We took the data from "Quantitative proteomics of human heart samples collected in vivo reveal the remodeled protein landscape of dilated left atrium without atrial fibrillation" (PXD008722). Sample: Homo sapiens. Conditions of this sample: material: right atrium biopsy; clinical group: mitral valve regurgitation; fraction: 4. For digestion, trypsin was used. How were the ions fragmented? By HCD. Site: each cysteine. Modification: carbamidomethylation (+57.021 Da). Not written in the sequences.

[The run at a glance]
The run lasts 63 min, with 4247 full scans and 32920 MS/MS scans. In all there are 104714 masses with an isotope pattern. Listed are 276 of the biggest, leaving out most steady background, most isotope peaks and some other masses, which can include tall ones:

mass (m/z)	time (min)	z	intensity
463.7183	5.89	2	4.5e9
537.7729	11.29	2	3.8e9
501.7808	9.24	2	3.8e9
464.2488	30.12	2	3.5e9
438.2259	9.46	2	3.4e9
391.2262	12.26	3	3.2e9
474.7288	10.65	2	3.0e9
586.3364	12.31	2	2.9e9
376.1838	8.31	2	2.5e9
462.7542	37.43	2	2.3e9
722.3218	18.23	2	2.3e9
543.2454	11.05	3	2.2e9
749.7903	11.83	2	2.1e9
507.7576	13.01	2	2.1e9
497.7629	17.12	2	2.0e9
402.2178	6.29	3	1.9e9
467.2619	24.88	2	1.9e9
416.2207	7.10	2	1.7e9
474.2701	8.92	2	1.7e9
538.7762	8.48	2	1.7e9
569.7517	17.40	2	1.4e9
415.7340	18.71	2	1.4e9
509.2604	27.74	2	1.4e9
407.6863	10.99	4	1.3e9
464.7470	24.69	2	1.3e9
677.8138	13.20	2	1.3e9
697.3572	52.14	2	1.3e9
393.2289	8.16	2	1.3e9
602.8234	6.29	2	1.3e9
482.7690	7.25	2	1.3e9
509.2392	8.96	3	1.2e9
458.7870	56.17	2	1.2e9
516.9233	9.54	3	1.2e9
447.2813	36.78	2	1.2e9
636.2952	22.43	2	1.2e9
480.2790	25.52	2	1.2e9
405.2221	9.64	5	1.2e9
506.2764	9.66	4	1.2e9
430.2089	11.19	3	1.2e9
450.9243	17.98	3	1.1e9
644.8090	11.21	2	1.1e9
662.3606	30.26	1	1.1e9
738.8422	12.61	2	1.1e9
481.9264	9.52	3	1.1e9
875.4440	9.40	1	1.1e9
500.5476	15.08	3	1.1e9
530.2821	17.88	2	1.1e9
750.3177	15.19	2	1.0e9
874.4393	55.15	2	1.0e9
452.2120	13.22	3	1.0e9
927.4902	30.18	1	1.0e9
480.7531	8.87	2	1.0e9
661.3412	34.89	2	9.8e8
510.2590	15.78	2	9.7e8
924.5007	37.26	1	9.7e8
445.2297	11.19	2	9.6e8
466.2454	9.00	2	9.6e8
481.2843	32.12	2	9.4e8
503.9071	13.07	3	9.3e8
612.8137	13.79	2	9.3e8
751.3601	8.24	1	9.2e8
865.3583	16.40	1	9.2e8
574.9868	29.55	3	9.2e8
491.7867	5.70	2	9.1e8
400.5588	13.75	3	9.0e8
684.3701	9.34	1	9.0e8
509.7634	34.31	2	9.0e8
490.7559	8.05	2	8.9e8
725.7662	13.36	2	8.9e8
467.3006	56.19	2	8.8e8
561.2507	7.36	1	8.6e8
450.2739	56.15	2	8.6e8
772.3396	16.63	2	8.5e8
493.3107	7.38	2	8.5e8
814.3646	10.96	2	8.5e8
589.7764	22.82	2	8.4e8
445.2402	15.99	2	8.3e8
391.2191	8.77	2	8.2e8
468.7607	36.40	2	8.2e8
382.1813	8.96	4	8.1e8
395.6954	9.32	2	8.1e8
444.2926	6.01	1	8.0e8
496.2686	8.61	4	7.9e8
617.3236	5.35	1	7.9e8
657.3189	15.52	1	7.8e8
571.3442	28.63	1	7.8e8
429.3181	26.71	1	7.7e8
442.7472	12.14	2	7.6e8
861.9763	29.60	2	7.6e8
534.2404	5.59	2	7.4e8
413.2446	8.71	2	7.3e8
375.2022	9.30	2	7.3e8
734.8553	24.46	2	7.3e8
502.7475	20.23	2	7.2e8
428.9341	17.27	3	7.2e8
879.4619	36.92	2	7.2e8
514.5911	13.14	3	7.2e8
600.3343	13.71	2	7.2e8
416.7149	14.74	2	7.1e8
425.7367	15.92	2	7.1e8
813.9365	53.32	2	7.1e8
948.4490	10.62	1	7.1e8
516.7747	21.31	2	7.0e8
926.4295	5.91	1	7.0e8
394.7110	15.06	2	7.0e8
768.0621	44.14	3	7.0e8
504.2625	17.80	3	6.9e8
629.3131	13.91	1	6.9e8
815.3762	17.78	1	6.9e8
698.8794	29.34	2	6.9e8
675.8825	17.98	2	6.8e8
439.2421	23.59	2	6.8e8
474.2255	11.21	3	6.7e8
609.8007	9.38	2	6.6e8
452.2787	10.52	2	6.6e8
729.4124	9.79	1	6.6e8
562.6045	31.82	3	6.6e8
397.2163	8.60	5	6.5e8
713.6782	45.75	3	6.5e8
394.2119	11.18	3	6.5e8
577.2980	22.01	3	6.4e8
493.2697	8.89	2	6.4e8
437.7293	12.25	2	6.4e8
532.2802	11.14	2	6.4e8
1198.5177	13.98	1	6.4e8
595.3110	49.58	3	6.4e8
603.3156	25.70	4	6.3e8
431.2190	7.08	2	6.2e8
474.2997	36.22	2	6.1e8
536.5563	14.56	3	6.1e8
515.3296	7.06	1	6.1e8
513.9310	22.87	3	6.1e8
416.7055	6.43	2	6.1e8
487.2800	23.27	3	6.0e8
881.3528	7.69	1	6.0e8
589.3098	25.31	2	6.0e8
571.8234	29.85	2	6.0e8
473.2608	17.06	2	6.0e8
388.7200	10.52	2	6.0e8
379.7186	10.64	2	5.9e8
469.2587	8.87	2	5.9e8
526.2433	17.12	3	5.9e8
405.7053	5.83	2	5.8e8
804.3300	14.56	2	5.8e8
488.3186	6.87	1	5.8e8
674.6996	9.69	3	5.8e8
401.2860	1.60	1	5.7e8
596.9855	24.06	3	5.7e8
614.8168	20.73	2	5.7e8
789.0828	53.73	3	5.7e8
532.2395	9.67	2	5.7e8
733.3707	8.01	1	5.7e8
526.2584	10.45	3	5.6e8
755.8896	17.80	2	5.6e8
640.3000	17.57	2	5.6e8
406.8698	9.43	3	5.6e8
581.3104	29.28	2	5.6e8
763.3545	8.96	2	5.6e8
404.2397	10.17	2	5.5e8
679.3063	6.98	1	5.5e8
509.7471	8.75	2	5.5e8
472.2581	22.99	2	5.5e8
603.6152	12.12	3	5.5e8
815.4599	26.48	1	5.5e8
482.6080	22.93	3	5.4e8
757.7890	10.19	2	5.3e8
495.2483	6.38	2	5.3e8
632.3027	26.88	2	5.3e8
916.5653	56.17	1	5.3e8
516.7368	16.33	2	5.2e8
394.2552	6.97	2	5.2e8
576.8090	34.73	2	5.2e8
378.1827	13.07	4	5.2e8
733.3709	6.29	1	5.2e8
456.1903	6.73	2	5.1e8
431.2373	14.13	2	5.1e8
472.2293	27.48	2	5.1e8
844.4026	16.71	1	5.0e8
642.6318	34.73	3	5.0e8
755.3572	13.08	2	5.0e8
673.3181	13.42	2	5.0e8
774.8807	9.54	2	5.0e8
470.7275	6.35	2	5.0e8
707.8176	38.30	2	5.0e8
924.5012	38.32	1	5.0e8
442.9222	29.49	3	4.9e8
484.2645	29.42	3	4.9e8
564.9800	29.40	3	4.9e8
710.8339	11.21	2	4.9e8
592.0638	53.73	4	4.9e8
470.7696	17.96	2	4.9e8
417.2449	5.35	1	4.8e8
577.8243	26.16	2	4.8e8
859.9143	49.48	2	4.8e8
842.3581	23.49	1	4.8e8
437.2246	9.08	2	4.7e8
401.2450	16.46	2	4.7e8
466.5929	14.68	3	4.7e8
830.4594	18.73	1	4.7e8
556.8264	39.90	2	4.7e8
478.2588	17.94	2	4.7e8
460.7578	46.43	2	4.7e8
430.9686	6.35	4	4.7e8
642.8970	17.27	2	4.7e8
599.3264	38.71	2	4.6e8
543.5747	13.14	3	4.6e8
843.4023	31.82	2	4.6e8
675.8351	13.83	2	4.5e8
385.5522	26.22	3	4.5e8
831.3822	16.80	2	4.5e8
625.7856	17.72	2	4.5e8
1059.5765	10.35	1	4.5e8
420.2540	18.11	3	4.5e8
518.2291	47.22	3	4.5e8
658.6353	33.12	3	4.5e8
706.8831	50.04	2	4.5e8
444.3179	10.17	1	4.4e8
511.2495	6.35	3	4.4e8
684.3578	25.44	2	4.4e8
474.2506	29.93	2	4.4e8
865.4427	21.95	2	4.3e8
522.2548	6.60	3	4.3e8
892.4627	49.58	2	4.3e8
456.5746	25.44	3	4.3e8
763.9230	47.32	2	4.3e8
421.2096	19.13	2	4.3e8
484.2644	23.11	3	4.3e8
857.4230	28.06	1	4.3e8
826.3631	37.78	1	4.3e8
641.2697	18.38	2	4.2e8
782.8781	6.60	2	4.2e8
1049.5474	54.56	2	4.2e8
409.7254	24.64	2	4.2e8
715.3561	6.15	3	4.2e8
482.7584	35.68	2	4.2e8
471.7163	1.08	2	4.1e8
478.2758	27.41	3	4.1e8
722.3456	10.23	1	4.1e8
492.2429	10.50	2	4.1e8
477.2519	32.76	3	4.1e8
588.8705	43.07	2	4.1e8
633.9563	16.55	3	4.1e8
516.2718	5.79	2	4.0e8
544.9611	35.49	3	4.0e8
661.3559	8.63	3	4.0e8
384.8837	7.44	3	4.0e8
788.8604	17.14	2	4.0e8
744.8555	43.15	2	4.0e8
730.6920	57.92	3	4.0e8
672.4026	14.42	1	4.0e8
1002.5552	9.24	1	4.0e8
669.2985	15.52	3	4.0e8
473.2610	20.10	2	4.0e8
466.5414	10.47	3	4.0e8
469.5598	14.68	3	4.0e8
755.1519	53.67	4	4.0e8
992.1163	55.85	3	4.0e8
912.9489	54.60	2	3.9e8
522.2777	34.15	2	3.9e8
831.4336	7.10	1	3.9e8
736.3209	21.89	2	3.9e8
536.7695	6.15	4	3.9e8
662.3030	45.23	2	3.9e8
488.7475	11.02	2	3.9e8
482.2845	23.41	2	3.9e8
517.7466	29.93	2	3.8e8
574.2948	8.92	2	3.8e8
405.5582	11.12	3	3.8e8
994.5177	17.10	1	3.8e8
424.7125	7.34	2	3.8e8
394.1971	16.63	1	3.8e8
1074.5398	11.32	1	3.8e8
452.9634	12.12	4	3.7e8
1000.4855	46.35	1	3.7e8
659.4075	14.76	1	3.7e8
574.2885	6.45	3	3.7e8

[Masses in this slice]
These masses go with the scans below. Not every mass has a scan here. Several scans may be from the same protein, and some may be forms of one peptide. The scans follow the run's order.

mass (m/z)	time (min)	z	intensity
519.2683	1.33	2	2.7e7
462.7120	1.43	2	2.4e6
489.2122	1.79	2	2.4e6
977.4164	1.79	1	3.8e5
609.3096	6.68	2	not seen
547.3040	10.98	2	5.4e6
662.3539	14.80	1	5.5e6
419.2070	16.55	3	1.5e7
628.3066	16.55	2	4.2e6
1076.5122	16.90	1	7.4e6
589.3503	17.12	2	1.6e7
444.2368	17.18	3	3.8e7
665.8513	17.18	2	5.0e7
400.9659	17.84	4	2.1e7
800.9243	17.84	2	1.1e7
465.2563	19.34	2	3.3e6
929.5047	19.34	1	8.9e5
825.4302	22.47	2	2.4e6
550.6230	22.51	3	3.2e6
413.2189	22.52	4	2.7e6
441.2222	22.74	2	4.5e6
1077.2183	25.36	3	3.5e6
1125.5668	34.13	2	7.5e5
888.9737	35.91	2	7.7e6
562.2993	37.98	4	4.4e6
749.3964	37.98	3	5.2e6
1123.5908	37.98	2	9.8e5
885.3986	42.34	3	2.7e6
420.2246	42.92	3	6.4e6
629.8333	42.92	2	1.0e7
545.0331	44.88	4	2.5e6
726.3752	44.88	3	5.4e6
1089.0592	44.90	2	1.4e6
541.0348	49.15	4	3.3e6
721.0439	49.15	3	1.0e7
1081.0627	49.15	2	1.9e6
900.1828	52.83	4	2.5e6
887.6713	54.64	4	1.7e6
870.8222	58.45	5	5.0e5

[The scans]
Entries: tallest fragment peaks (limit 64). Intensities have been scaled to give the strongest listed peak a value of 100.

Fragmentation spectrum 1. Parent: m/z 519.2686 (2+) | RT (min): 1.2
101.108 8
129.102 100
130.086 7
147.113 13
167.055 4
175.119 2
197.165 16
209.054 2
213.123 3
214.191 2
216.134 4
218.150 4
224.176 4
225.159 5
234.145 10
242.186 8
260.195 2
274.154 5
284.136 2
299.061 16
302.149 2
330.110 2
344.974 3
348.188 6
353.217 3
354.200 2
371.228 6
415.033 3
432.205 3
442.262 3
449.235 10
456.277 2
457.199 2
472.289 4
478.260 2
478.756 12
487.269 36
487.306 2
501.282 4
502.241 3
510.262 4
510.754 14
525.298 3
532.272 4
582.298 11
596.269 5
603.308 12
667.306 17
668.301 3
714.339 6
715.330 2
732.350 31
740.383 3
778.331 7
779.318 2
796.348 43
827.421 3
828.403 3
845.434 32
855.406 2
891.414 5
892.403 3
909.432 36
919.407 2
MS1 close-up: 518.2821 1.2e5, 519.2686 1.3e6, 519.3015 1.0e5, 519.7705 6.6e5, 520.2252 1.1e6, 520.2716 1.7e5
Fragment assignments: 147.113 (y1 +K), 234.145 (y2 +S), 348.188 (y3 +N), 449.235 (y4 +T), 596.269 (y5 +M(+15.99)), 667.306 (y6 +A), 796.348 (y7 +E), 909.432 (y8 +L), 242.186 (b2 +KL), 371.228 (b3 +E), 442.262 (b4 +A), 891.414 (b8), 129.102 (y1-H2O), 130.086 (y1-NH3), 216.134 (y2-H2O), 432.205 (y4-NH3), 532.272 (y5-CH4SO), 603.308 (y6-CH4SO), 732.350 (y7-CH4SO), 778.331 (y7-H2O), 779.318 (y7-NH3), 845.434 (y8-CH4SO), 892.403 (y8-NH3), 224.176 (b2-H2O), 225.159 (b2-NH3), 353.217 (b3-H2O), 354.200 (b3-NH3), 213.123 (b4-NH3^2), 525.298 (b5-CH4SO), 827.421 (b8-CH4SO), 101.108 (a1), 214.191 (a2), 487.269 (p-CH4SO^2), 510.262 (p-H2O^2), 510.754 (p-NH3^2)
Rank 1: KLEAM(+15.99)TNSK
Reliability: confident
Protein: Vinculin (VCL, P18206)

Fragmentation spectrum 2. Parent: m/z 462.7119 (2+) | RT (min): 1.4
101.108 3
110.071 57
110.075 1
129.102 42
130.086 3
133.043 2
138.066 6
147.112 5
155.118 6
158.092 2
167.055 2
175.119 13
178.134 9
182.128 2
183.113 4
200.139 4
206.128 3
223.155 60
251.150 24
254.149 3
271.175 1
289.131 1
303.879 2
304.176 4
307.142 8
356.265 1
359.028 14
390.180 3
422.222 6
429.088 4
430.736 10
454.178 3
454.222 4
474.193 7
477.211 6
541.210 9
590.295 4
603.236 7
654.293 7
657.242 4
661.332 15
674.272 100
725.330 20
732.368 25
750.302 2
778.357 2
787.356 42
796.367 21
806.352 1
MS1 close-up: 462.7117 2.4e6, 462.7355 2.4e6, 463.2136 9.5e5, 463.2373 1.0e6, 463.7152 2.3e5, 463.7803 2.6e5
Fragment assignments: no ion series assigned
Rank 1: no reliable match
A peptide near this m/z would explain some peaks: KAALSM(+15.99)CK, charge 2, m/z 462.74; its peaks: 147.112 (y1), 200.139 (b2), 271.175 (b3), 307.142 (y2), 454.178 (y3), 541.210 (y4), 654.293 (y5), 725.330 (y6), 778.357 (b7), 796.367 (y7)

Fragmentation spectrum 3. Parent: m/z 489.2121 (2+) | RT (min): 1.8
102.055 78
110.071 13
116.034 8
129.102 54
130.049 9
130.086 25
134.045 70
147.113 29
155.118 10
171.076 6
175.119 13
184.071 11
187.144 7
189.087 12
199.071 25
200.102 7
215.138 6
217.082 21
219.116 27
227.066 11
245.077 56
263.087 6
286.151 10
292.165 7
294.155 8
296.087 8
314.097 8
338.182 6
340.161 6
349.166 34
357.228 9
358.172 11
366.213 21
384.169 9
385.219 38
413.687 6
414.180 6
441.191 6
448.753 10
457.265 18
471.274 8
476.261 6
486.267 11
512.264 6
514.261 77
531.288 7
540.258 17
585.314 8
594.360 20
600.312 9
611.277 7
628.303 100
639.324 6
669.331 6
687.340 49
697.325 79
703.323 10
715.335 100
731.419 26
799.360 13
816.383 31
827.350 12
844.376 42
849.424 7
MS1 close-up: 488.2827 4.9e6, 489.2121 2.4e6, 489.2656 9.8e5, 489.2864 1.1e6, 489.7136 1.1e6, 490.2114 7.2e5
Fragment assignments: 134.045 (y1 +D), 263.087 (y2 +E), 286.151 (b2 +RE), 385.219 (b3 +V), 514.261 (b4 +E), 628.303 (b5 +N), 715.335 (b6 +S), 358.172 (b6^2), 844.376 (b7 +E), 116.034 (y1-H2O), 245.077 (y2-H2O), 611.277 (b5-NH3), 697.325 (b6-H2O), 349.166 (b6-H2O^2), 827.350 (b7-NH3), 413.687 (b7-H2O^2), 414.180 (b7-NH3^2), 357.228 (a3), 486.267 (a4), 600.312 (a5), 687.340 (a6), 816.383 (a7), 189.087 (int SE-CO), 199.071 (int SE-H2O), 217.082 (int SE), 102.055 (immonium E)
Rank 1: REVENSED
Reliability: confident
Protein: Vinculin (VCL, P18206)

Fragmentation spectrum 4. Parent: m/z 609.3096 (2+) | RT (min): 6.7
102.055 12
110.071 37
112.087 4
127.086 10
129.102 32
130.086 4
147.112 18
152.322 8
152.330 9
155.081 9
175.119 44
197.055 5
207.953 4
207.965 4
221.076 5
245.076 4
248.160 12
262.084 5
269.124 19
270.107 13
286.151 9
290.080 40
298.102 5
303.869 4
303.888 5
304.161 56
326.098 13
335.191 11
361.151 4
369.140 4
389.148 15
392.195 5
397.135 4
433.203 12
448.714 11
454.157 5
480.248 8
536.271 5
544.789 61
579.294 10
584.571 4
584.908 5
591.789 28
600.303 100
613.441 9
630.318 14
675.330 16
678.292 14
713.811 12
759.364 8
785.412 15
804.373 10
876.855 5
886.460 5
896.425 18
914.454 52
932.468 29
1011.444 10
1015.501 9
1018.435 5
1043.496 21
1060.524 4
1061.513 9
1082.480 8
Fragment assignments: 175.119 (y1 +R), 304.161 (y2 +E), 433.203 (y3 +E), 675.330 (y5 +LE), 804.373 (y6 +E), 932.468 (y7 +K), 544.789 (y8^2 +R), 286.151 (b2 +ER), 785.412 (b6), 914.454 (b7 +E), 1043.496 (b8 +E), 536.271 (y8-NH3^2), 269.124 (b2-NH3), 102.055 (a1), 886.460 (a7), 1015.501 (a8), 600.303 (p-H2O^2), 112.087 (immonium R-NH3)
Rank 1: ERKELEEER
Reliability: confident
Protein: Nuclear mitotic apparatus protein 1 (NUMA1, Q14980)

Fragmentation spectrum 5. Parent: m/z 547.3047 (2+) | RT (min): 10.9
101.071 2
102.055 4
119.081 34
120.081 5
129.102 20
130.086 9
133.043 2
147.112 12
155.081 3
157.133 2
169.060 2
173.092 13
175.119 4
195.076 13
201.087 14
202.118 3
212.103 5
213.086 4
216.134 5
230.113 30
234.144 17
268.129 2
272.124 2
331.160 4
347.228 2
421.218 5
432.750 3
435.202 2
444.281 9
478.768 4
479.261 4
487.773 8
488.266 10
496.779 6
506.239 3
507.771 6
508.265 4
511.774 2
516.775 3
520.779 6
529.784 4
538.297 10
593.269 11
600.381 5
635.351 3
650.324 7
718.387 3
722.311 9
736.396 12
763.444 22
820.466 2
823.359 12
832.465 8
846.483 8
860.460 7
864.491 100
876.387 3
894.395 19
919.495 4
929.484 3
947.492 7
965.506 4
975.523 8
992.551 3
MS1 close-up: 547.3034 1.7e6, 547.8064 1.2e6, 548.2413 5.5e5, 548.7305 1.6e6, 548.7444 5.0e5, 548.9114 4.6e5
Fragment assignments: 147.112 (y1 +K), 234.144 (y2 +S), 347.228 (y3 +L), 444.281 (y4 +P), 600.381 (y5 +R), 763.444 (y6 +Y), 864.491 (y7 +T), 432.750 (y7^2), 992.551 (y8 +Q), 496.779 (y8^2), 230.113 (b2 +TQ), 331.160 (b3 +T), 650.324 (b5 +YR), 860.460 (b7 +PL), 947.492 (b8 +S), 129.102 (y1-H2O), 130.086 (y1-NH3), 216.134 (y2-H2O), 846.483 (y7-H2O), 975.523 (y8-NH3), 487.773 (y8-H2O^2), 488.266 (y8-NH3^2), 212.103 (b2-H2O), 213.086 (b2-NH3), 929.484 (b8-H2O), 202.118 (a2), 832.465 (a7), 919.495 (a8), 538.297 (p-H2O^2), 421.218 (int TYR), 101.071 (immonium Q)
Rank 1: TQTYRPLSK
Reliability: confident
Protein: Sorbin and SH3 domain-containing protein 2 (SORBS2, O94875)

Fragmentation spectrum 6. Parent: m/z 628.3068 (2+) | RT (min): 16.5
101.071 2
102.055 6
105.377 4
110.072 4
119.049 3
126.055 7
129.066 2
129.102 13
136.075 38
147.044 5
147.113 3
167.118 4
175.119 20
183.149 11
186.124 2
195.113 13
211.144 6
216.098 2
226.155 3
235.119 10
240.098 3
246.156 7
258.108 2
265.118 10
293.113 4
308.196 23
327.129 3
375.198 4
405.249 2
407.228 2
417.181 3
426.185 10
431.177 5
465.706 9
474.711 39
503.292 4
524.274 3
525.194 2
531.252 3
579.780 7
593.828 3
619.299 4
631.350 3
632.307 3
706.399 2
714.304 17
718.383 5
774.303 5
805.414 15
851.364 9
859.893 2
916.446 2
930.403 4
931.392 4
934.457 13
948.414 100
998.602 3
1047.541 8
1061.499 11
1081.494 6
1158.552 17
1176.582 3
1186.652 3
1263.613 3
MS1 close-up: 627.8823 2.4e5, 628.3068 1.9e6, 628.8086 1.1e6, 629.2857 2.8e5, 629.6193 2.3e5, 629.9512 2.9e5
Fragment assignments: 175.119 (y1 +R), 714.304 (y6), 851.364 (y7 +H), 426.185 (y7^2), 948.414 (y8 +P), 474.711 (y8^2), 1061.499 (y9 +I), 531.252 (y9^2), 1158.552 (y10 +P), 579.780 (y10^2), 195.113 (b2 +PP), 308.196 (b3 +I), 405.249 (b4 +P), 1081.494 (b10), 417.181 (y7-H2O^2), 930.403 (y8-H2O), 931.392 (y8-NH3), 465.706 (y8-H2O^2), 167.118 (a2), 619.299 (p-H2O^2), 183.149 (int PI-CO), 211.144 (int PI), 235.119 (int PH), 110.072 (immonium H), 136.075 (immonium Y)
Rank 1: PPIPHSYSSDR
Reliability: confident
Protein: Sorbin and SH3 domain-containing protein 2 (SORBS2, O94875)

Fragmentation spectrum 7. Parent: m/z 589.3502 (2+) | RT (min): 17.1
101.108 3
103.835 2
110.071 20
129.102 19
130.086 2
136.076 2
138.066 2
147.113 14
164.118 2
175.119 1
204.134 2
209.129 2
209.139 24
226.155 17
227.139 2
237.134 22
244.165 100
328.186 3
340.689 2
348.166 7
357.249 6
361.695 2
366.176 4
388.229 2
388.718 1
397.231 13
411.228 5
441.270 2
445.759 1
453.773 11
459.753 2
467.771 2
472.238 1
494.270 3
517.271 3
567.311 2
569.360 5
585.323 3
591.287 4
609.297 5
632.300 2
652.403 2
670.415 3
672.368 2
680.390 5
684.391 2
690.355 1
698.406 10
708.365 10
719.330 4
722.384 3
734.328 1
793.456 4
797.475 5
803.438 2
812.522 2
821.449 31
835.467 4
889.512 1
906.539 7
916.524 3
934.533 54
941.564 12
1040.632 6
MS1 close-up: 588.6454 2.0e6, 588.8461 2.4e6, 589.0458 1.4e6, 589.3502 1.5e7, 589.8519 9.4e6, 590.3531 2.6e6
Fragment assignments: 147.113 (y1 +K), 244.165 (y2 +P), 357.249 (y3 +I), 812.522 (y7), 941.564 (y8 +E), 1040.632 (y9 +V), 237.134 (b2 +HV), 366.176 (b3 +E), 494.270 (b4 +K), 609.297 (b5 +D), 708.365 (b6 +V), 821.449 (b7 +L), 411.228 (b7^2), 934.533 (b8 +I), 467.771 (b8^2), 129.102 (y1-H2O), 130.086 (y1-NH3), 226.155 (y2-H2O), 227.139 (y2-NH3), 348.166 (b3-H2O), 591.287 (b5-H2O), 690.355 (b6-H2O), 803.438 (b7-H2O), 916.524 (b8-H2O), 209.139 (a2), 793.456 (a7), 906.539 (a8), 328.186 (int DVL), 441.270 (int DVLI), 472.238 (int VEKD), 101.108 (immonium K), 110.071 (immonium H)
Rank 1: HVEKDVLIPK
Reliability: confident
Protein: COX assembly mitochondrial protein homolog (CMC1, Q7Z7K0)

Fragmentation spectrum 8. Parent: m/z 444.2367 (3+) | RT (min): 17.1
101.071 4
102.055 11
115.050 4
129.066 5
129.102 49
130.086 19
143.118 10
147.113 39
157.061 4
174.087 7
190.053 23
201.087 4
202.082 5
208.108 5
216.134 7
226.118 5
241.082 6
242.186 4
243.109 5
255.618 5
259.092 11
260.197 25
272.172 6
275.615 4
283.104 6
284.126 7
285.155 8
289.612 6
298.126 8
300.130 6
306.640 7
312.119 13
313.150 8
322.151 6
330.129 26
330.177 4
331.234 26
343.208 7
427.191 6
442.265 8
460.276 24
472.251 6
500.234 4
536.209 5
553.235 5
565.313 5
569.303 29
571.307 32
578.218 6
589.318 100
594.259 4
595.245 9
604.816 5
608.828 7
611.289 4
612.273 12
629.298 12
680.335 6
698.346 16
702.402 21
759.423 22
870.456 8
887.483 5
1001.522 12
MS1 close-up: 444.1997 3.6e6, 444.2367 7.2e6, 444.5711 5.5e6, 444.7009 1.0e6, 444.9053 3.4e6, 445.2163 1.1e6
Fragment assignments: 147.113 (y1 +K), 260.197 (y2 +L), 331.234 (y3 +A), 460.276 (y4 +E), 589.318 (y5 +E), 702.402 (y6 +I), 759.423 (y7 +G), 887.483 (y8 +Q), 1001.522 (y9 +N), 565.313 (y10^2 +K), 608.828 (y11^2 +S), 202.082 (b2 +NS), 330.177 (b3 +K), 629.298 (b6 +NQG), 129.102 (y1-H2O), 130.086 (y1-NH3), 242.186 (y2-H2O), 442.265 (y4-H2O), 571.307 (y5-H2O), 870.456 (y8-NH3), 313.150 (b3-NH3), 427.191 (b4-NH3), 611.289 (b6-H2O), 612.273 (b6-NH3), 306.640 (b6-NH3^2), 174.087 (a2), 201.087 (int EA), 216.134 (int SK), 241.082 (int EE-H2O), 243.109 (int NQ), 259.092 (int EE), 300.130 (int NQG), 312.119 (int EEA-H2O), 330.129 (int EEA), 101.071 (immonium Q), 102.055 (immonium E)
Rank 1: NSKNQGIEEALK
Reliability: confident
Protein: Vinculin (VCL, P18206)

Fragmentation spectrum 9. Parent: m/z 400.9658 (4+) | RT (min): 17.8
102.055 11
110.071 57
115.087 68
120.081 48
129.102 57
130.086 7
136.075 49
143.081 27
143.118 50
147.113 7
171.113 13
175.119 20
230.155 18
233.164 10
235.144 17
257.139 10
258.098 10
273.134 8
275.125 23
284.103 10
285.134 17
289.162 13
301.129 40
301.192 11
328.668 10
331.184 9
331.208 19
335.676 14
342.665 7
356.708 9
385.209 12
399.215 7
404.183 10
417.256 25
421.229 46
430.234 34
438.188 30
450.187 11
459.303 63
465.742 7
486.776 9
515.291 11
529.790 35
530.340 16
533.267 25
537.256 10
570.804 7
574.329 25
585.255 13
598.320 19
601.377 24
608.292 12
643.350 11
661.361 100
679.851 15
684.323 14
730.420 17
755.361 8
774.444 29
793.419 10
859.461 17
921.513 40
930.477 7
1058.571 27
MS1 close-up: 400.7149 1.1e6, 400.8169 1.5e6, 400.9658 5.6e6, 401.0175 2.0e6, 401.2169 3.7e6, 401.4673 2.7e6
Compared with scan 8, the neutral mass is about 270.15 Da heavier. Shifted by that mass: scan 8's y1 to 417.256 (y3 here), y2 to 530.340 (y4 here), y3 to 601.377 (y5 here), y4 to 730.420 (y6 here), y5 to 859.461 (y7 here).
Fragment assignments: 175.119 (y1 +R), 289.162 (y2 +N), 417.256 (y3 +K), 530.340 (y4 +L), 601.377 (y5 +A), 301.192 (y5^2), 730.420 (y6 +E), 859.461 (y7 +E), 430.234 (y7^2), 486.776 (y8^2 +I), 515.291 (y9^2 +G), 356.708 (y6-H2O^2), 421.229 (y7-H2O^2), 570.804 (y10-NH3^2), 102.055 (immonium E)
Rank 1: NSKNQGIEEALKNR
Reliability: confident
Protein: Vinculin (VCL, P18206)
Likely co-fragmented peptide: AAVYHHFISDGVRK, charge 4, m/z 400.72; its peaks: 143.081 (b2), 147.113 (y1), 459.303 (y4), 574.329 (y5), 661.361 (y6), 774.444 (y7), 921.513 (y8), 1058.571 (y9)

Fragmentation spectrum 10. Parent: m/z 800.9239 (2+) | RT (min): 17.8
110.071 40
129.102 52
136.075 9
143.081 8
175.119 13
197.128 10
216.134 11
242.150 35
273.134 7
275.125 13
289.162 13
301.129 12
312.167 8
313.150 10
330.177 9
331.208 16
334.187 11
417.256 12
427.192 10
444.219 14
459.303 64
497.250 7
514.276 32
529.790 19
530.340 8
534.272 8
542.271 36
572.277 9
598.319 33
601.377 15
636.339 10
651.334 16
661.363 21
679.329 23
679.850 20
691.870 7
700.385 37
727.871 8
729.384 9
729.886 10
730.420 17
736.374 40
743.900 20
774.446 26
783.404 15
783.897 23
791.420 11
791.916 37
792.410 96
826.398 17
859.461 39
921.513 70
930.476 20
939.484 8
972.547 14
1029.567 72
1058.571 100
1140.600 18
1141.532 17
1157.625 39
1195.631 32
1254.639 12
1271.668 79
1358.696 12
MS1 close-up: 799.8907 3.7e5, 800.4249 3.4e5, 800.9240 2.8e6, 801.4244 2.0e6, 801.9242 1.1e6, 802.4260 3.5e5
Same neutral mass as scan 9, at another charge and at about the same time. Recurring here: that scan's y1, y2, y3, y4, y5, y6 and y7.
Fragment assignments: 175.119 (y1 +R), 289.162 (y2 +N), 417.256 (y3 +K), 530.340 (y4 +L), 601.377 (y5 +A), 730.420 (y6 +E), 859.461 (y7 +E), 972.547 (y8 +I), 1029.567 (y9 +G), 1157.625 (y10 +Q), 1271.668 (y11 +N), 636.339 (y11^2), 700.385 (y12^2 +K), 743.900 (y13^2 +S), 330.177 (b3 +NSK), 444.219 (b4 +N), 572.277 (b5 +Q), 1140.600 (y10-NH3), 1254.639 (y11-NH3), 691.870 (y12-NH3^2), 312.167 (b3-H2O), 313.150 (b3-NH3), 427.192 (b4-NH3), 791.916 (p-H2O^2), 792.410 (p-NH3^2), 216.134 (int SK)
Rank 1: NSKNQGIEEALKNR
Reliability: confident
Protein: Vinculin (VCL, P18206)

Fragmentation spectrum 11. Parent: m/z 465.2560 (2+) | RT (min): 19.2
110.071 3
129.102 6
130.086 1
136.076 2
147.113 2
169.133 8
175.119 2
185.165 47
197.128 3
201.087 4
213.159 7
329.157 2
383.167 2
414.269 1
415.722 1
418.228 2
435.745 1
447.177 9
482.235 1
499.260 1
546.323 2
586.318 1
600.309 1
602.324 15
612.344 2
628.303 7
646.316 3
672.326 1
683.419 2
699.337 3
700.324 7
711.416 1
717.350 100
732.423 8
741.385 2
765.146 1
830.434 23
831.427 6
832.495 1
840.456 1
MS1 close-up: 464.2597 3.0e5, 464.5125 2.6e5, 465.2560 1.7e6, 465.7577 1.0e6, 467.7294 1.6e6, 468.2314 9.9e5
Fragment assignments: 602.324 (y6), 717.350 (y7 +N(+0.98)), 830.434 (y8 +I), 415.722 (y8^2), 213.159 (b2 +VI), 612.344 (b6), 711.416 (b7 +V), 840.456 (b8 +E), 201.087 (y2-H2O), 699.337 (y7-H2O), 700.324 (y7-NH3), 185.165 (a2), 683.419 (a7), 329.157 (int N(+0.98)GR)
Rank 1: VIN(+0.98)GRAVEA
Reliability: confident
Protein: Isocitrate dehydrogenase [NAD] subunit gamma, mitochondrial (IDH3G, P51553)

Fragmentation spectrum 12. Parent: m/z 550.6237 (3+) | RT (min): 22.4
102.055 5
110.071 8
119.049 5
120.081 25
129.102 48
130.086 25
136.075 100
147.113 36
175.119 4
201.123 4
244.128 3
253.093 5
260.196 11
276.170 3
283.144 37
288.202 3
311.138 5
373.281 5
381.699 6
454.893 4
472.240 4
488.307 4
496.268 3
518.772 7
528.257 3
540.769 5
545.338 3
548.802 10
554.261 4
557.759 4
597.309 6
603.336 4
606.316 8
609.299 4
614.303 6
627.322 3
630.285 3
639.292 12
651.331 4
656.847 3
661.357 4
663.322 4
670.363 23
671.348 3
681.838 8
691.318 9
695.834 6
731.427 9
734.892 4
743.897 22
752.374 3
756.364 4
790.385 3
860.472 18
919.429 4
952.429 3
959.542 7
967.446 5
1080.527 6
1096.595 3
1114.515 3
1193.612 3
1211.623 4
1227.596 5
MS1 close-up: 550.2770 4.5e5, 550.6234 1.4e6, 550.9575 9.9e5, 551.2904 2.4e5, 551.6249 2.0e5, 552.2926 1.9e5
Fragment assignments: 147.113 (y1 +K), 260.196 (y2 +I), 373.281 (y3 +I), 488.307 (y4 +D), 603.336 (y5 +D), 731.427 (y6 +K), 860.472 (y7 +E), 959.542 (y8 +V), 1096.595 (y9 +H), 548.802 (y9^2), 1211.623 (y10 +D), 606.316 (y10^2), 670.363 (y11^2 +K), 743.897 (y12^2 +F), 496.268 (y12^3), 311.138 (b2 +YF), 554.261 (b4 +KD), 691.318 (b5 +H), 790.385 (b6 +V), 919.429 (b7 +E), 639.292 (b10^2 +KDD), 695.834 (b11^2 +I), 752.374 (b12^2 +I), 129.102 (y1-H2O), 130.086 (y1-NH3), 1193.612 (y10-H2O), 597.309 (y10-H2O^2), 661.357 (y11-H2O^2), 734.892 (y12-H2O^2), 630.285 (b10-H2O^2), 283.144 (a2), 663.322 (a5), 244.128 (int KD), 253.093 (int DH), 276.170 (int FK), 472.240 (int VEKD), 528.257 (int FKDH), 102.055 (immonium E), 110.071 (immonium H), 120.081 (immonium F), 136.075 (immonium Y)
Rank 1: YFKDHVEKDDIIK
Reliability: confident
Protein: Kelch-like protein 41 (KLHL41, O60662)

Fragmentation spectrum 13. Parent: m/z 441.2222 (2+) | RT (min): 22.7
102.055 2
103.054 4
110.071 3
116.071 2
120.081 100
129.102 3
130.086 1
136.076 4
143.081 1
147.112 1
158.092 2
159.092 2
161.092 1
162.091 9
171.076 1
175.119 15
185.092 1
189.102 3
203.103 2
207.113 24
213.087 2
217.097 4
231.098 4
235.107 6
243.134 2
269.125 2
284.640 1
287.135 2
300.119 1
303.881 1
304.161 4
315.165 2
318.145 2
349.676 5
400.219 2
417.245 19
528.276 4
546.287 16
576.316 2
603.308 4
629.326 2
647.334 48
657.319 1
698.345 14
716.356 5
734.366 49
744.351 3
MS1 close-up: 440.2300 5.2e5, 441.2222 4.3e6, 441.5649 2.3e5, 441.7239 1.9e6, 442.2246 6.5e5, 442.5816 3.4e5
Fragment assignments: 175.119 (y1 +R), 304.161 (y2 +E), 417.245 (y3 +L), 546.287 (y4 +E), 647.334 (y5 +T), 734.366 (y6 +S), 235.107 (b2 +FS), 158.092 (y1-NH3), 287.135 (y2-NH3), 400.219 (y3-NH3), 528.276 (y4-H2O), 629.326 (y5-H2O), 315.165 (y5-H2O^2), 716.356 (y6-H2O), 217.097 (b2-H2O), 318.145 (b3-H2O), 207.113 (a2), 203.103 (int TE-CO), 213.087 (int TE-H2O), 231.098 (int TE), 243.134 (int EL), 102.055 (immonium E), 120.081 (immonium F)
Rank 1: FSTELER
Reliability: confident
Protein: Switch-associated protein 70 (SWAP70, Q9UH65)

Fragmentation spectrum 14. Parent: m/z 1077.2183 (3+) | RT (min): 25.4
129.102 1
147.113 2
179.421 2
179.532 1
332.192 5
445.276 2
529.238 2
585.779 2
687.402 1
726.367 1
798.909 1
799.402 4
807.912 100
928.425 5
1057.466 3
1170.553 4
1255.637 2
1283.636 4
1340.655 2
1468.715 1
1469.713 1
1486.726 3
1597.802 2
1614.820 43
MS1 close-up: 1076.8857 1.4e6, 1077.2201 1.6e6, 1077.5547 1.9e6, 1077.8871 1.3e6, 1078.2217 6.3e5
Fragment assignments: no ion series assigned
Rank 1: unassigned

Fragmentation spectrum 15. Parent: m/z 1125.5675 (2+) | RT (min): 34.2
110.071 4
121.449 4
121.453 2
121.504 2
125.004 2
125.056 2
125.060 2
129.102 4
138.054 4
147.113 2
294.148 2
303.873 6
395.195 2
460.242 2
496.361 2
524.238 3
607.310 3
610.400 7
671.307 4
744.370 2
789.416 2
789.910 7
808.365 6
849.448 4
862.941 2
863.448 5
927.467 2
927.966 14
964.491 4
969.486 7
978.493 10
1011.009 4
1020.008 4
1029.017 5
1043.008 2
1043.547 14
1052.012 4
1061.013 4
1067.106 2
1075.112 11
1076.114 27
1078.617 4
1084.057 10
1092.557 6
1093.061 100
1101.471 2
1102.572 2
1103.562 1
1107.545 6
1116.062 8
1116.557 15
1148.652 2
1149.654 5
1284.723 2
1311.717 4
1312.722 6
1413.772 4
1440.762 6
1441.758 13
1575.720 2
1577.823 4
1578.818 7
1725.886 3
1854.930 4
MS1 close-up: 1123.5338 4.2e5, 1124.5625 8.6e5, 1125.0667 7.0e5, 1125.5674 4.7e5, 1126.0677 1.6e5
Fragment assignments: 147.113 (y1 +K), 294.148 (y2 +M(+15.99)), 395.195 (y3 +T), 524.238 (y4 +E), 671.307 (y5 +F), 808.365 (y6 +H), 496.361 (b4), 610.400 (b5 +N), 1148.652 (b11), 1311.717 (b12 +Y), 1440.762 (b13 +E), 1577.823 (b14 +H), 789.416 (b14^2), 862.941 (b15^2 +F), 927.467 (b16^2 +E), 129.102 (y1-H2O), 460.242 (y4-CH4SO), 607.310 (y5-CH4SO), 744.370 (y6-CH4SO), 969.486 (b17-NH3^2), 1092.557 (p-CH4SO^2), 110.071 (immonium H), 789.910 (b14^2 M+1), 863.448 (b15^2 M+1), 927.966 (b16^2 M+1), 1093.061 (p-CH4SO^2 M+1), 1149.654 (b11 M+1), 1312.722 (b12 M+1), 1441.758 (b13 M+1), 1578.818 (b14 M+1)
Rank 1: ILLRNPGNQAAYEHFETM(+15.99)K selected as M+2
Reliability: confident
Protein: Vinculin (VCL, P18206)

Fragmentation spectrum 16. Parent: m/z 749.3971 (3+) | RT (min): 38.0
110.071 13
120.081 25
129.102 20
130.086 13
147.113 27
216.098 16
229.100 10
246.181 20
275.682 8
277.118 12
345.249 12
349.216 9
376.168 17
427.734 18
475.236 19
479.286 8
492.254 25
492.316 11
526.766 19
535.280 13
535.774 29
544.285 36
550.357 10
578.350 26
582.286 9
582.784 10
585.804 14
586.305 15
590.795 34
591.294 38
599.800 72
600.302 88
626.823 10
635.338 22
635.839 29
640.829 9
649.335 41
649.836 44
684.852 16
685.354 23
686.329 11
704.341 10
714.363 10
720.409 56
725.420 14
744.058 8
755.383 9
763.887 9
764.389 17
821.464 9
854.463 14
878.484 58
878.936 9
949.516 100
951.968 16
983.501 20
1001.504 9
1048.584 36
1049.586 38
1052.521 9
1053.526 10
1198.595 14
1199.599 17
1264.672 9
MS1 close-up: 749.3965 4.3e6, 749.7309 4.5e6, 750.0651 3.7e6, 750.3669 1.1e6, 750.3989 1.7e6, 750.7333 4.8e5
Fragment assignments: 147.113 (y1 +K), 246.181 (y2 +V), 345.249 (y3 +V), 492.316 (y4 +F), 720.409 (y6 +PM), 821.464 (y7 +T), 878.484 (y8 +G), 949.516 (y9 +A), 1048.584 (y10 +V), 479.286 (b4), 578.350 (b5 +V), 725.420 (b6 +F), 854.463 (b7 +E), 427.734 (b7^2), 983.501 (b8 +E), 492.254 (b8^2), 535.774 (b9^2 +S), 1198.595 (b10 +Q), 599.800 (b10^2), 649.335 (b11^2 +V), 684.852 (b12^2 +A), 763.887 (b14^2 +GT), 129.102 (y1-H2O), 130.086 (y1-NH3), 1052.521 (b9-H2O), 526.766 (b9-H2O^2), 590.795 (b10-H2O^2), 550.357 (a5), 216.098 (int SQ), 229.100 (int PM), 277.118 (int FE), 376.168 (int PMF), 475.236 (int PMFV), 110.071 (immonium H), 120.081 (immonium F), 591.294 (b10-H2O^2 M+1), 600.302 (b10^2 M+1), 649.836 (b11^2 M+1), 685.354 (b12^2 M+1), 1049.586 (y10 M+1), 1053.526 (b9-H2O M+1), 1199.599 (b10 M+1)
Rank 1: KRGHVFEESQVAGTPMFVVK
Reliability: confident
Protein: Elongation factor 2 (EEF2, P13639)

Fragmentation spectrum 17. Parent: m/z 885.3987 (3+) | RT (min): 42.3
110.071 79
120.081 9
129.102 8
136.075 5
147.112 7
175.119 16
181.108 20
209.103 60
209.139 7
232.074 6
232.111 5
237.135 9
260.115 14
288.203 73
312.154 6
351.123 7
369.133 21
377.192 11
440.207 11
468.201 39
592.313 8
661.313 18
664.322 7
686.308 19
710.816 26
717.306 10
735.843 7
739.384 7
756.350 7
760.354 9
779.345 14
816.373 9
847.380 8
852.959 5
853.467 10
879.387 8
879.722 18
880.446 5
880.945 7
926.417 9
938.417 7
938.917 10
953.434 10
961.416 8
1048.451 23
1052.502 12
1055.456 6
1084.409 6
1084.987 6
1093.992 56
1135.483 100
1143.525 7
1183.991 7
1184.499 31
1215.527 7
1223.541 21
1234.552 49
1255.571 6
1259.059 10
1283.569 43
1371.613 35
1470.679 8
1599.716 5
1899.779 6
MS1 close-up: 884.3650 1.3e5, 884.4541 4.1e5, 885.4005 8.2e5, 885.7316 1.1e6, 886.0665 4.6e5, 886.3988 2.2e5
Fragment assignments: 175.119 (y1 +R), 288.203 (y2 +I), 661.313 (y5 +EED), 847.380 (y7 +AD), 961.416 (y8 +N), 1048.451 (y9 +S), 1135.483 (y10 +S), 1234.552 (y11 +V), 1371.613 (y12 +H), 686.308 (y12^2), 1470.679 (y13 +V), 735.843 (y13^2), 1599.716 (y14 +E), 938.417 (y16^2 +FE), 1093.992 (y19^2 +PVD), 1143.525 (y20^2 +V), 1223.541 (y21^2 +C), 1259.059 (y22^2 +A), 209.103 (b2 +HA), 369.133 (b3 +C), 468.201 (b4 +V), 664.322 (b6 +PV), 779.345 (b7 +D), 926.417 (b8 +F), 1055.456 (b9 +E), 1184.499 (b10 +E), 1283.569 (b11 +V), 710.816 (b12^2 +H), 760.354 (b13^2 +V), 1183.991 (b21^2), 1084.987 (y19-H2O^2), 351.123 (b3-H2O), 181.108 (a2), 440.207 (a4), 1255.571 (a11), 879.387 (p-H2O^3), 879.722 (p-NH3^3), 209.139 (int VH-CO), 232.074 (int AC), 237.135 (int VH), 312.154 (int PVD), 717.306 (int PVDFEE), 110.071 (immonium H), 120.081 (immonium F), 938.917 (y16^2 M+1)
Rank 1: HACVPVDFEEVHVSSNADEEDIR
Reliability: confident
Protein: Isocitrate dehydrogenase [NAD] subunit gamma, mitochondrial (IDH3G, P51553)

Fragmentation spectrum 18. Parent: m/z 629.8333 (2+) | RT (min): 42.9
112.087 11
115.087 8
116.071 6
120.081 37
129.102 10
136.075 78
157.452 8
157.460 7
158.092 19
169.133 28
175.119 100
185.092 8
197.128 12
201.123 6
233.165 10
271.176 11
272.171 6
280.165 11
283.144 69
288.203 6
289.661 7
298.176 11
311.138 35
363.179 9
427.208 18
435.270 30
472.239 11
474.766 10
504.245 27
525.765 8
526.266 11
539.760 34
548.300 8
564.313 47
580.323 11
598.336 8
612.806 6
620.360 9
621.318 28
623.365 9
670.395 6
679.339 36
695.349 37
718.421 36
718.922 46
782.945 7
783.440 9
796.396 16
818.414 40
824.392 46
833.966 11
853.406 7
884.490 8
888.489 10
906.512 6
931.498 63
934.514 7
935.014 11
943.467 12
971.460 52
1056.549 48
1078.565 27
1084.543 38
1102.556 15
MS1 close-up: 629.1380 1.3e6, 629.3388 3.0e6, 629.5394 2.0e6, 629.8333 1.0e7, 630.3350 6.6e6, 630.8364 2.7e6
Fragment assignments: 175.119 (y1 +R), 288.203 (y2 +L), 435.270 (y3 +F), 564.313 (y4 +E), 679.339 (y5 +D), 474.766 (y7^2 +IR), 548.300 (y8^2 +F), 311.138 (b2 +YF), 580.323 (b4 +IR), 695.349 (b5 +D), 824.392 (b6 +E), 971.460 (b7 +F), 1084.543 (b8 +L), 158.092 (y1-NH3), 271.176 (y2-NH3), 818.414 (y6-NH3), 931.498 (y7-NH3), 1078.565 (y8-NH3), 283.144 (a2), 796.396 (a6), 943.467 (a7), 1056.549 (a8), 621.318 (p-NH3^2), 112.087 (immonium R-NH3), 120.081 (immonium F), 136.075 (immonium Y)
Rank 1: YFIRDEFLR
Reliability: confident
Protein: Guanine nucleotide-binding protein G(s) subunit alpha isoforms short (GNAS, P63092)

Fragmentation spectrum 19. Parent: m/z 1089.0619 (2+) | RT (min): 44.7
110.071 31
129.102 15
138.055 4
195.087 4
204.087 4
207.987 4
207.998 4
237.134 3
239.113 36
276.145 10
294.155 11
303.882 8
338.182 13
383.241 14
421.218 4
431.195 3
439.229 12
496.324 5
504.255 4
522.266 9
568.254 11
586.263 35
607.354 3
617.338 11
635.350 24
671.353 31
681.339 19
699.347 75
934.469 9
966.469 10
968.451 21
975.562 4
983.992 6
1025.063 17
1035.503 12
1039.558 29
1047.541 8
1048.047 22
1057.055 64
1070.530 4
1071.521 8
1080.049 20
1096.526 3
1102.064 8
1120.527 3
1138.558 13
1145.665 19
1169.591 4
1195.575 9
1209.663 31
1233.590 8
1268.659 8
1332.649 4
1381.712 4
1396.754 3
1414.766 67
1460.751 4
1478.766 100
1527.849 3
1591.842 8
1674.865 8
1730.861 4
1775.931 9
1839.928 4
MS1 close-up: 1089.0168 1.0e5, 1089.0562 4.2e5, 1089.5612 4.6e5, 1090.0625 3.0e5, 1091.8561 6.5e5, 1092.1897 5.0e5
Fragment assignments: 383.241 (y3 +HVK), 496.324 (y4 +L), 1039.558 (y9), 1209.663 (y11 +GI), 1381.712 (y13 +GD), 1478.766 (y14 +P), 1591.842 (y15 +I), 1839.928 (y17 +TM(+15.99)), 239.113 (b2 +HT), 338.182 (b3 +V), 439.229 (b4 +T), 586.263 (b5 +M(+15.99)), 699.347 (b6 +I), 968.451 (b9 +PGD), 1138.558 (b11 +GI), 1195.575 (b12 +G), 966.469 (b18^2), 129.102 (y1-H2O), 975.562 (y9-CH4SO), 1145.665 (y11-CH4SO), 1414.766 (y14-CH4SO), 1460.751 (y14-H2O), 1527.849 (y15-CH4SO), 1775.931 (y17-CH4SO), 421.218 (b4-H2O), 522.266 (b5-CH4SO), 568.254 (b5-H2O), 635.350 (b6-CH4SO), 681.339 (b6-H2O), 671.353 (a6), 1057.055 (p-CH4SO^2), 1080.049 (p-H2O^2), 237.134 (int HV), 110.071 (immonium H)
Rank 1: HTVTM(+15.99)IPGDGIGPELM(+15.99)LHVK
Reliability: confident
Protein: Isocitrate dehydrogenase [NAD] subunit gamma, mitochondrial (IDH3G, P51553)

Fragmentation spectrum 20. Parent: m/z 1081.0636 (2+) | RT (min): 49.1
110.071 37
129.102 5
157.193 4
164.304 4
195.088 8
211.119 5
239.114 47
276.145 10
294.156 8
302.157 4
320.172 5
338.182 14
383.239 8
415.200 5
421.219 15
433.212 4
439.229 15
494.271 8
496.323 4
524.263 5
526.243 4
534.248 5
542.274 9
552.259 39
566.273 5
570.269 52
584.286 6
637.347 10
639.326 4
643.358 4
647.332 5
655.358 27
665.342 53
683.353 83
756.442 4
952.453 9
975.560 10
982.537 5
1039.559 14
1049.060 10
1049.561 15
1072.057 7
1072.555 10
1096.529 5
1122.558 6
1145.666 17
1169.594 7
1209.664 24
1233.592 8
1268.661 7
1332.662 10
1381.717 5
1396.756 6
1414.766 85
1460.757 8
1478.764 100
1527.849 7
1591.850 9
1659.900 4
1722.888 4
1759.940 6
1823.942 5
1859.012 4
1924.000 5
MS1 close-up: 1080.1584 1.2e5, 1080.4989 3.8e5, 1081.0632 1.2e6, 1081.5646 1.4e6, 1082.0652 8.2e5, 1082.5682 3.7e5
Compared with scan 19, this peptide measures about 16.00 Da lighter. Shared peaks include that scan's b4, y3, y4, y9, y11, y13, y14 and y15. Shifted by that mass: that scan's b5 to 570.269, b6 to 683.353, b9 to 952.453, b11 to 1122.558, y17 to 1823.942.
Fragment assignments: 383.239 (y3 +HVK), 496.323 (y4 +L), 643.358 (y5 +M(+15.99)), 756.442 (y6 +L), 982.537 (y8 +PE), 1039.559 (y9 +G), 1209.664 (y11 +GI), 1381.717 (y13 +GD), 1478.764 (y14 +P), 1591.850 (y15 +I), 1722.888 (y16 +M), 1823.942 (y17 +T), 239.114 (b2 +HT), 338.182 (b3 +V), 439.229 (b4 +T), 570.269 (b5 +M), 683.353 (b6 +I), 952.453 (b9 +PGD), 1122.558 (b11 +GI), 129.102 (y1-H2O), 975.560 (y9-CH4SO), 1145.666 (y11-CH4SO), 1414.766 (y14-CH4SO), 1460.757 (y14-H2O), 1527.849 (y15-CH4SO), 1759.940 (y17-CH4SO), 1859.012 (y18-CH4SO), 320.172 (b3-H2O), 421.219 (b4-H2O), 552.259 (b5-H2O), 665.342 (b6-H2O), 211.119 (a2), 542.274 (a5), 655.358 (a6), 1049.060 (p-CH4SO^2), 1072.057 (p-H2O^2), 1072.555 (p-NH3^2), 433.212 (int TVTM), 110.071 (immonium H), 1049.561 (p-CH4SO^2 M+1)
Rank 1: HTVTMIPGDGIGPELM(+15.99)LHVK
Reliability: confident
Protein: Isocitrate dehydrogenase [NAD] subunit gamma, mitochondrial (IDH3G, P51553)

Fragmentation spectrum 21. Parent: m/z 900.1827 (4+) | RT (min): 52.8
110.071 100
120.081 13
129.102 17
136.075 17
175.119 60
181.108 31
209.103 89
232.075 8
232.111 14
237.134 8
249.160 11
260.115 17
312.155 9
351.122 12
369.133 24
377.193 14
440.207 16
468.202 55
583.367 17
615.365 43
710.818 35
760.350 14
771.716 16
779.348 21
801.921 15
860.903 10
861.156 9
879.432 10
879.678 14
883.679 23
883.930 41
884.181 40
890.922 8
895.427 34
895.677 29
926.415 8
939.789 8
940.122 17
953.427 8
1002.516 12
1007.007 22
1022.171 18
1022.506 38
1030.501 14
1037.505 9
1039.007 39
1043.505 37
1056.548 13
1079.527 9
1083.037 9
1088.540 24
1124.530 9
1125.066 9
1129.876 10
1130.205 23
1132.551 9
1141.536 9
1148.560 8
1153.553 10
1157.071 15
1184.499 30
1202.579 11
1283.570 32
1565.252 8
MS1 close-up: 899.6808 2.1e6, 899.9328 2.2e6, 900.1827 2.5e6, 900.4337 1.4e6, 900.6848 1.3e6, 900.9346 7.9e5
Fragment assignments: 175.119 (y1 +R), 615.365 (y10^2), 801.921 (y13^2 +EED), 1039.007 (y18^2), 1088.540 (y19^2 +V), 1157.071 (y20^2 +H), 771.716 (y20^3), 939.789 (y24^3), 1043.505 (y27^3 +PVD), 1129.876 (y29^3 +CV), 1153.553 (y30^3 +A), 209.103 (b2 +HA), 369.133 (b3 +C), 468.202 (b4 +V), 779.348 (b7 +PVD), 926.415 (b8 +F), 1184.499 (b10 +EE), 1283.570 (b11 +V), 710.818 (b12^2 +H), 760.350 (b13^2 +V), 583.367 (y10-CH4SO^2), 1007.007 (y18-CH4SO^2), 1030.501 (y18-NH3^2), 1056.548 (y19-CH4SO^2), 1079.527 (y19-H2O^2), 1125.066 (y20-CH4SO^2), 1148.560 (y20-NH3^2), 351.122 (b3-H2O), 181.108 (a2), 440.207 (a4), 883.679 (p-CH4SO^4), 895.427 (p-NH3^4), 232.075 (int AC), 237.134 (int VH), 312.155 (int PVD), 110.071 (immonium H), 120.081 (immonium F), 883.930 (p-CH4SO^4 M+1), 884.181 (p-CH4SO^4 M+2), 895.677 (p-NH3^4 M+1), 940.122 (y24^3 M+1), 1130.205 (y29^3 M+1)
Rank 1: HACVPVDFEEVHVSSNADEEDIRNAIM(+15.99)AIRR selected as M+2
Reliability: fairly confident
Protein: Isocitrate dehydrogenase [NAD] subunit gamma, mitochondrial (IDH3G, P51553)

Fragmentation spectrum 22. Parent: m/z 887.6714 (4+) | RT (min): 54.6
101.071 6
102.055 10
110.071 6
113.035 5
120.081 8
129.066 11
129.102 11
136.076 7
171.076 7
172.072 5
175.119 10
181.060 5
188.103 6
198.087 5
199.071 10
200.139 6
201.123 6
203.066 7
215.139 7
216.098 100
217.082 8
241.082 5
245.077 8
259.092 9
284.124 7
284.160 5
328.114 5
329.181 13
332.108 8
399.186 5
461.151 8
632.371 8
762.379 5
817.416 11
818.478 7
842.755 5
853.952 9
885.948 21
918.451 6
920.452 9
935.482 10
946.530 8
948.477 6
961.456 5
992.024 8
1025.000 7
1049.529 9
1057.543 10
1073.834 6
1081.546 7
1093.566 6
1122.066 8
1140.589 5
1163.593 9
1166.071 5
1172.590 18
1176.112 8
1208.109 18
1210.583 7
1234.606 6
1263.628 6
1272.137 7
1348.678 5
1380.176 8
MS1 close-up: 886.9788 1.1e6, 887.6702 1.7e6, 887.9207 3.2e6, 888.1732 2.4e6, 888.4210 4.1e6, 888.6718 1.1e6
Fragment assignments: 175.119 (y1 +R), 632.371 (y5), 818.478 (y7 +SV), 946.530 (y8 +Q), 1093.566 (y9 +M(+15.99)), 817.416 (y14^2), 885.948 (y15^2 +H), 935.482 (y16^2 +V), 992.024 (y17^2 +L), 1057.543 (y18^2 +M), 1122.066 (y19^2 +E), 1172.590 (y20^2 +T), 1208.109 (y21^2 +A), 1272.137 (y22^2 +Q), 1380.176 (y24^2 +SE), 920.452 (y24^3), 1073.834 (y28^3), 216.098 (b2 +TN), 329.181 (b3 +I), 853.952 (y15-CH4SO^2), 1140.589 (y20-CH4SO^2), 1163.593 (y20-H2O^2), 1176.112 (y21-CH4SO^2), 1263.628 (y22-NH3^2), 198.087 (b2-H2O), 199.071 (b2-NH3), 399.186 (b4-NH3), 188.103 (a2), 201.123 (int IS), 203.066 (int SD), 217.082 (int ES), 241.082 (int EE-H2O), 245.077 (int DE), 259.092 (int EE), 332.108 (int SDE), 461.151 (int SDEE), 101.071 (immonium Q), 102.055 (immonium E), 110.071 (immonium H)
Rank 1: TNISDEESEQATEMLVHNAQNLM(+15.99)QSVKETVR
Reliability: confident
Protein: Vinculin (VCL, P18206)

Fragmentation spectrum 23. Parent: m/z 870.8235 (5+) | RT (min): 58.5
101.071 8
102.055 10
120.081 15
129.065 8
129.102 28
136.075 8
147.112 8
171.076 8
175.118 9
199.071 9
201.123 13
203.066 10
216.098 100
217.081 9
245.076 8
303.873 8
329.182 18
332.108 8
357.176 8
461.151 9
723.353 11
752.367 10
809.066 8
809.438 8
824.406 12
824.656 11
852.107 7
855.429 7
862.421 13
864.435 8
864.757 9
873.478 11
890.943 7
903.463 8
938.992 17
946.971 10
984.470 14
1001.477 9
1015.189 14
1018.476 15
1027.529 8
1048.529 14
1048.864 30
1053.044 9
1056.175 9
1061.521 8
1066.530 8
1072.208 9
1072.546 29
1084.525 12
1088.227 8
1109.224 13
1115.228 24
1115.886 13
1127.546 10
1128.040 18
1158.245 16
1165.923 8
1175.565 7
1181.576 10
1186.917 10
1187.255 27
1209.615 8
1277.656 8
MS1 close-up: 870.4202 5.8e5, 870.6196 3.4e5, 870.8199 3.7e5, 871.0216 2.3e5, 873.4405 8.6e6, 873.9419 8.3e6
Fragment assignments: 147.112 (y1 +K), 809.438 (y15^2), 873.478 (y16^2 +Q), 938.992 (y17^2 +M), 1277.656 (y23^2), 852.107 (y23^3), 1048.529 (y28^3), 1072.208 (y29^3 +A), 1186.917 (y32^3 +SEQ), 216.098 (b2 +TN), 329.182 (b3 +I), 129.102 (y1-H2O), 201.123 (y4-NH3^2), 199.071 (b2-NH3), 332.108 (int SDE), 461.151 (int SDEE), 101.071 (immonium Q), 102.055 (immonium E), 1048.864 (y28^3 M+1), 1072.546 (y29^3 M+1), 1187.255 (y32^3 M+1)
Rank 1: TNISDEESEQATEM(+15.99)LVHNAQNLMQSVKETVREAEAASIK selected as M+3
Reliability: leaning
Close rivals: TNISDEESEQATEM(+15.99)LVHNAQN(+0.98)LMQSVKETVREAEAASIK selected as M+2 (doubtful)
Protein: Vinculin (VCL, P18206)

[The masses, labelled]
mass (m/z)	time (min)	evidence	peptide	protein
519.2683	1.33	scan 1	KLEAM(+15.99)TNSK	VCL
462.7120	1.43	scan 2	unknown	-
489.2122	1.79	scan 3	REVENSED	VCL
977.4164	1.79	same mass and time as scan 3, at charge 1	REVENSED	VCL
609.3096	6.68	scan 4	ERKELEEER	NUMA1
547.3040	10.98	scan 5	TQTYRPLSK	SORBS2
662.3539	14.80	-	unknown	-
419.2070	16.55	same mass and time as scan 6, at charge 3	PPIPHSYSSDR	SORBS2
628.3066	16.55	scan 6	PPIPHSYSSDR	SORBS2
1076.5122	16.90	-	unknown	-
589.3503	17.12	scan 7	HVEKDVLIPK	CMC1
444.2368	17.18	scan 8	NSKNQGIEEALK	VCL
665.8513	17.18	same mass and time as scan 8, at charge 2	NSKNQGIEEALK	VCL
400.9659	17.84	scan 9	NSKNQGIEEALKNR	VCL
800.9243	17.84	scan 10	NSKNQGIEEALKNR	VCL
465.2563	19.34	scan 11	VIN(+0.98)GRAVEA	IDH3G
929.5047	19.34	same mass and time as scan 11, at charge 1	VIN(+0.98)GRAVEA	IDH3G
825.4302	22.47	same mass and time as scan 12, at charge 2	YFKDHVEKDDIIK	KLHL41
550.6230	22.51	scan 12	YFKDHVEKDDIIK	KLHL41
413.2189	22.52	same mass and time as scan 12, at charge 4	YFKDHVEKDDIIK	KLHL41
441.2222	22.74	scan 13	FSTELER	SWAP70
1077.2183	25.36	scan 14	unknown	-
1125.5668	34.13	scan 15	ILLRNPGNQAAYEHFETM(+15.99)K selected as M+2	VCL
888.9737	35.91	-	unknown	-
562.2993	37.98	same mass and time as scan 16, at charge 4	KRGHVFEESQVAGTPMFVVK	EEF2
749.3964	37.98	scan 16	KRGHVFEESQVAGTPMFVVK	EEF2
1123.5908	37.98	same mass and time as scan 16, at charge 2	KRGHVFEESQVAGTPMFVVK	EEF2
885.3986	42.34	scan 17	HACVPVDFEEVHVSSNADEEDIR	IDH3G
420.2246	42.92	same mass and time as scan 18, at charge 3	YFIRDEFLR	GNAS
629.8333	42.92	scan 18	YFIRDEFLR	GNAS
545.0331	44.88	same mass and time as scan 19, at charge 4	HTVTM(+15.99)IPGDGIGPELM(+15.99)LHVK	IDH3G
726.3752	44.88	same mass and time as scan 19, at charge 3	HTVTM(+15.99)IPGDGIGPELM(+15.99)LHVK	IDH3G
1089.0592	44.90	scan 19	HTVTM(+15.99)IPGDGIGPELM(+15.99)LHVK	IDH3G
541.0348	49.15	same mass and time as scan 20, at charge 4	HTVTMIPGDGIGPELM(+15.99)LHVK	IDH3G
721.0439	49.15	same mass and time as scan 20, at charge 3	HTVTMIPGDGIGPELM(+15.99)LHVK	IDH3G
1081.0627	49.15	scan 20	HTVTMIPGDGIGPELM(+15.99)LHVK	IDH3G
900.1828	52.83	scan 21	HACVPVDFEEVHVSSNADEEDIRNAIM(+15.99)AIRR selected as M+2	IDH3G
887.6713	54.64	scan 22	TNISDEESEQATEMLVHNAQNLM(+15.99)QSVKETVR	VCL
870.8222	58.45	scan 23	TNISDEESEQATEM(+15.99)LVHNAQNLMQSVKETVREAEAASIK selected as M+3 (uncertain)	VCL

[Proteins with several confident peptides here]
- Scans 1, 3, 8, 9, 10, 15, 22 and 23: 7 peptides of Vinculin (VCL, P18206). These scans cover residues 217-230, 373-381, 681-699, 769-776 and 1077-1115 of its 1134 residues.
- Scans 5 and 6: 2 peptides of Sorbin and SH3 domain-containing protein 2 (SORBS2, O94875). These scans cover residues 143-151 and 1010-1020 of its 1100 residues.
- Scans 11, 17, 19, 20 and 21: 4 peptides of Isocitrate dehydrogenase [NAD] subunit gamma, mitochondrial (IDH3G, P51553). These scans cover residues 55-74, 79-109 and 385-393 of its 393 residues.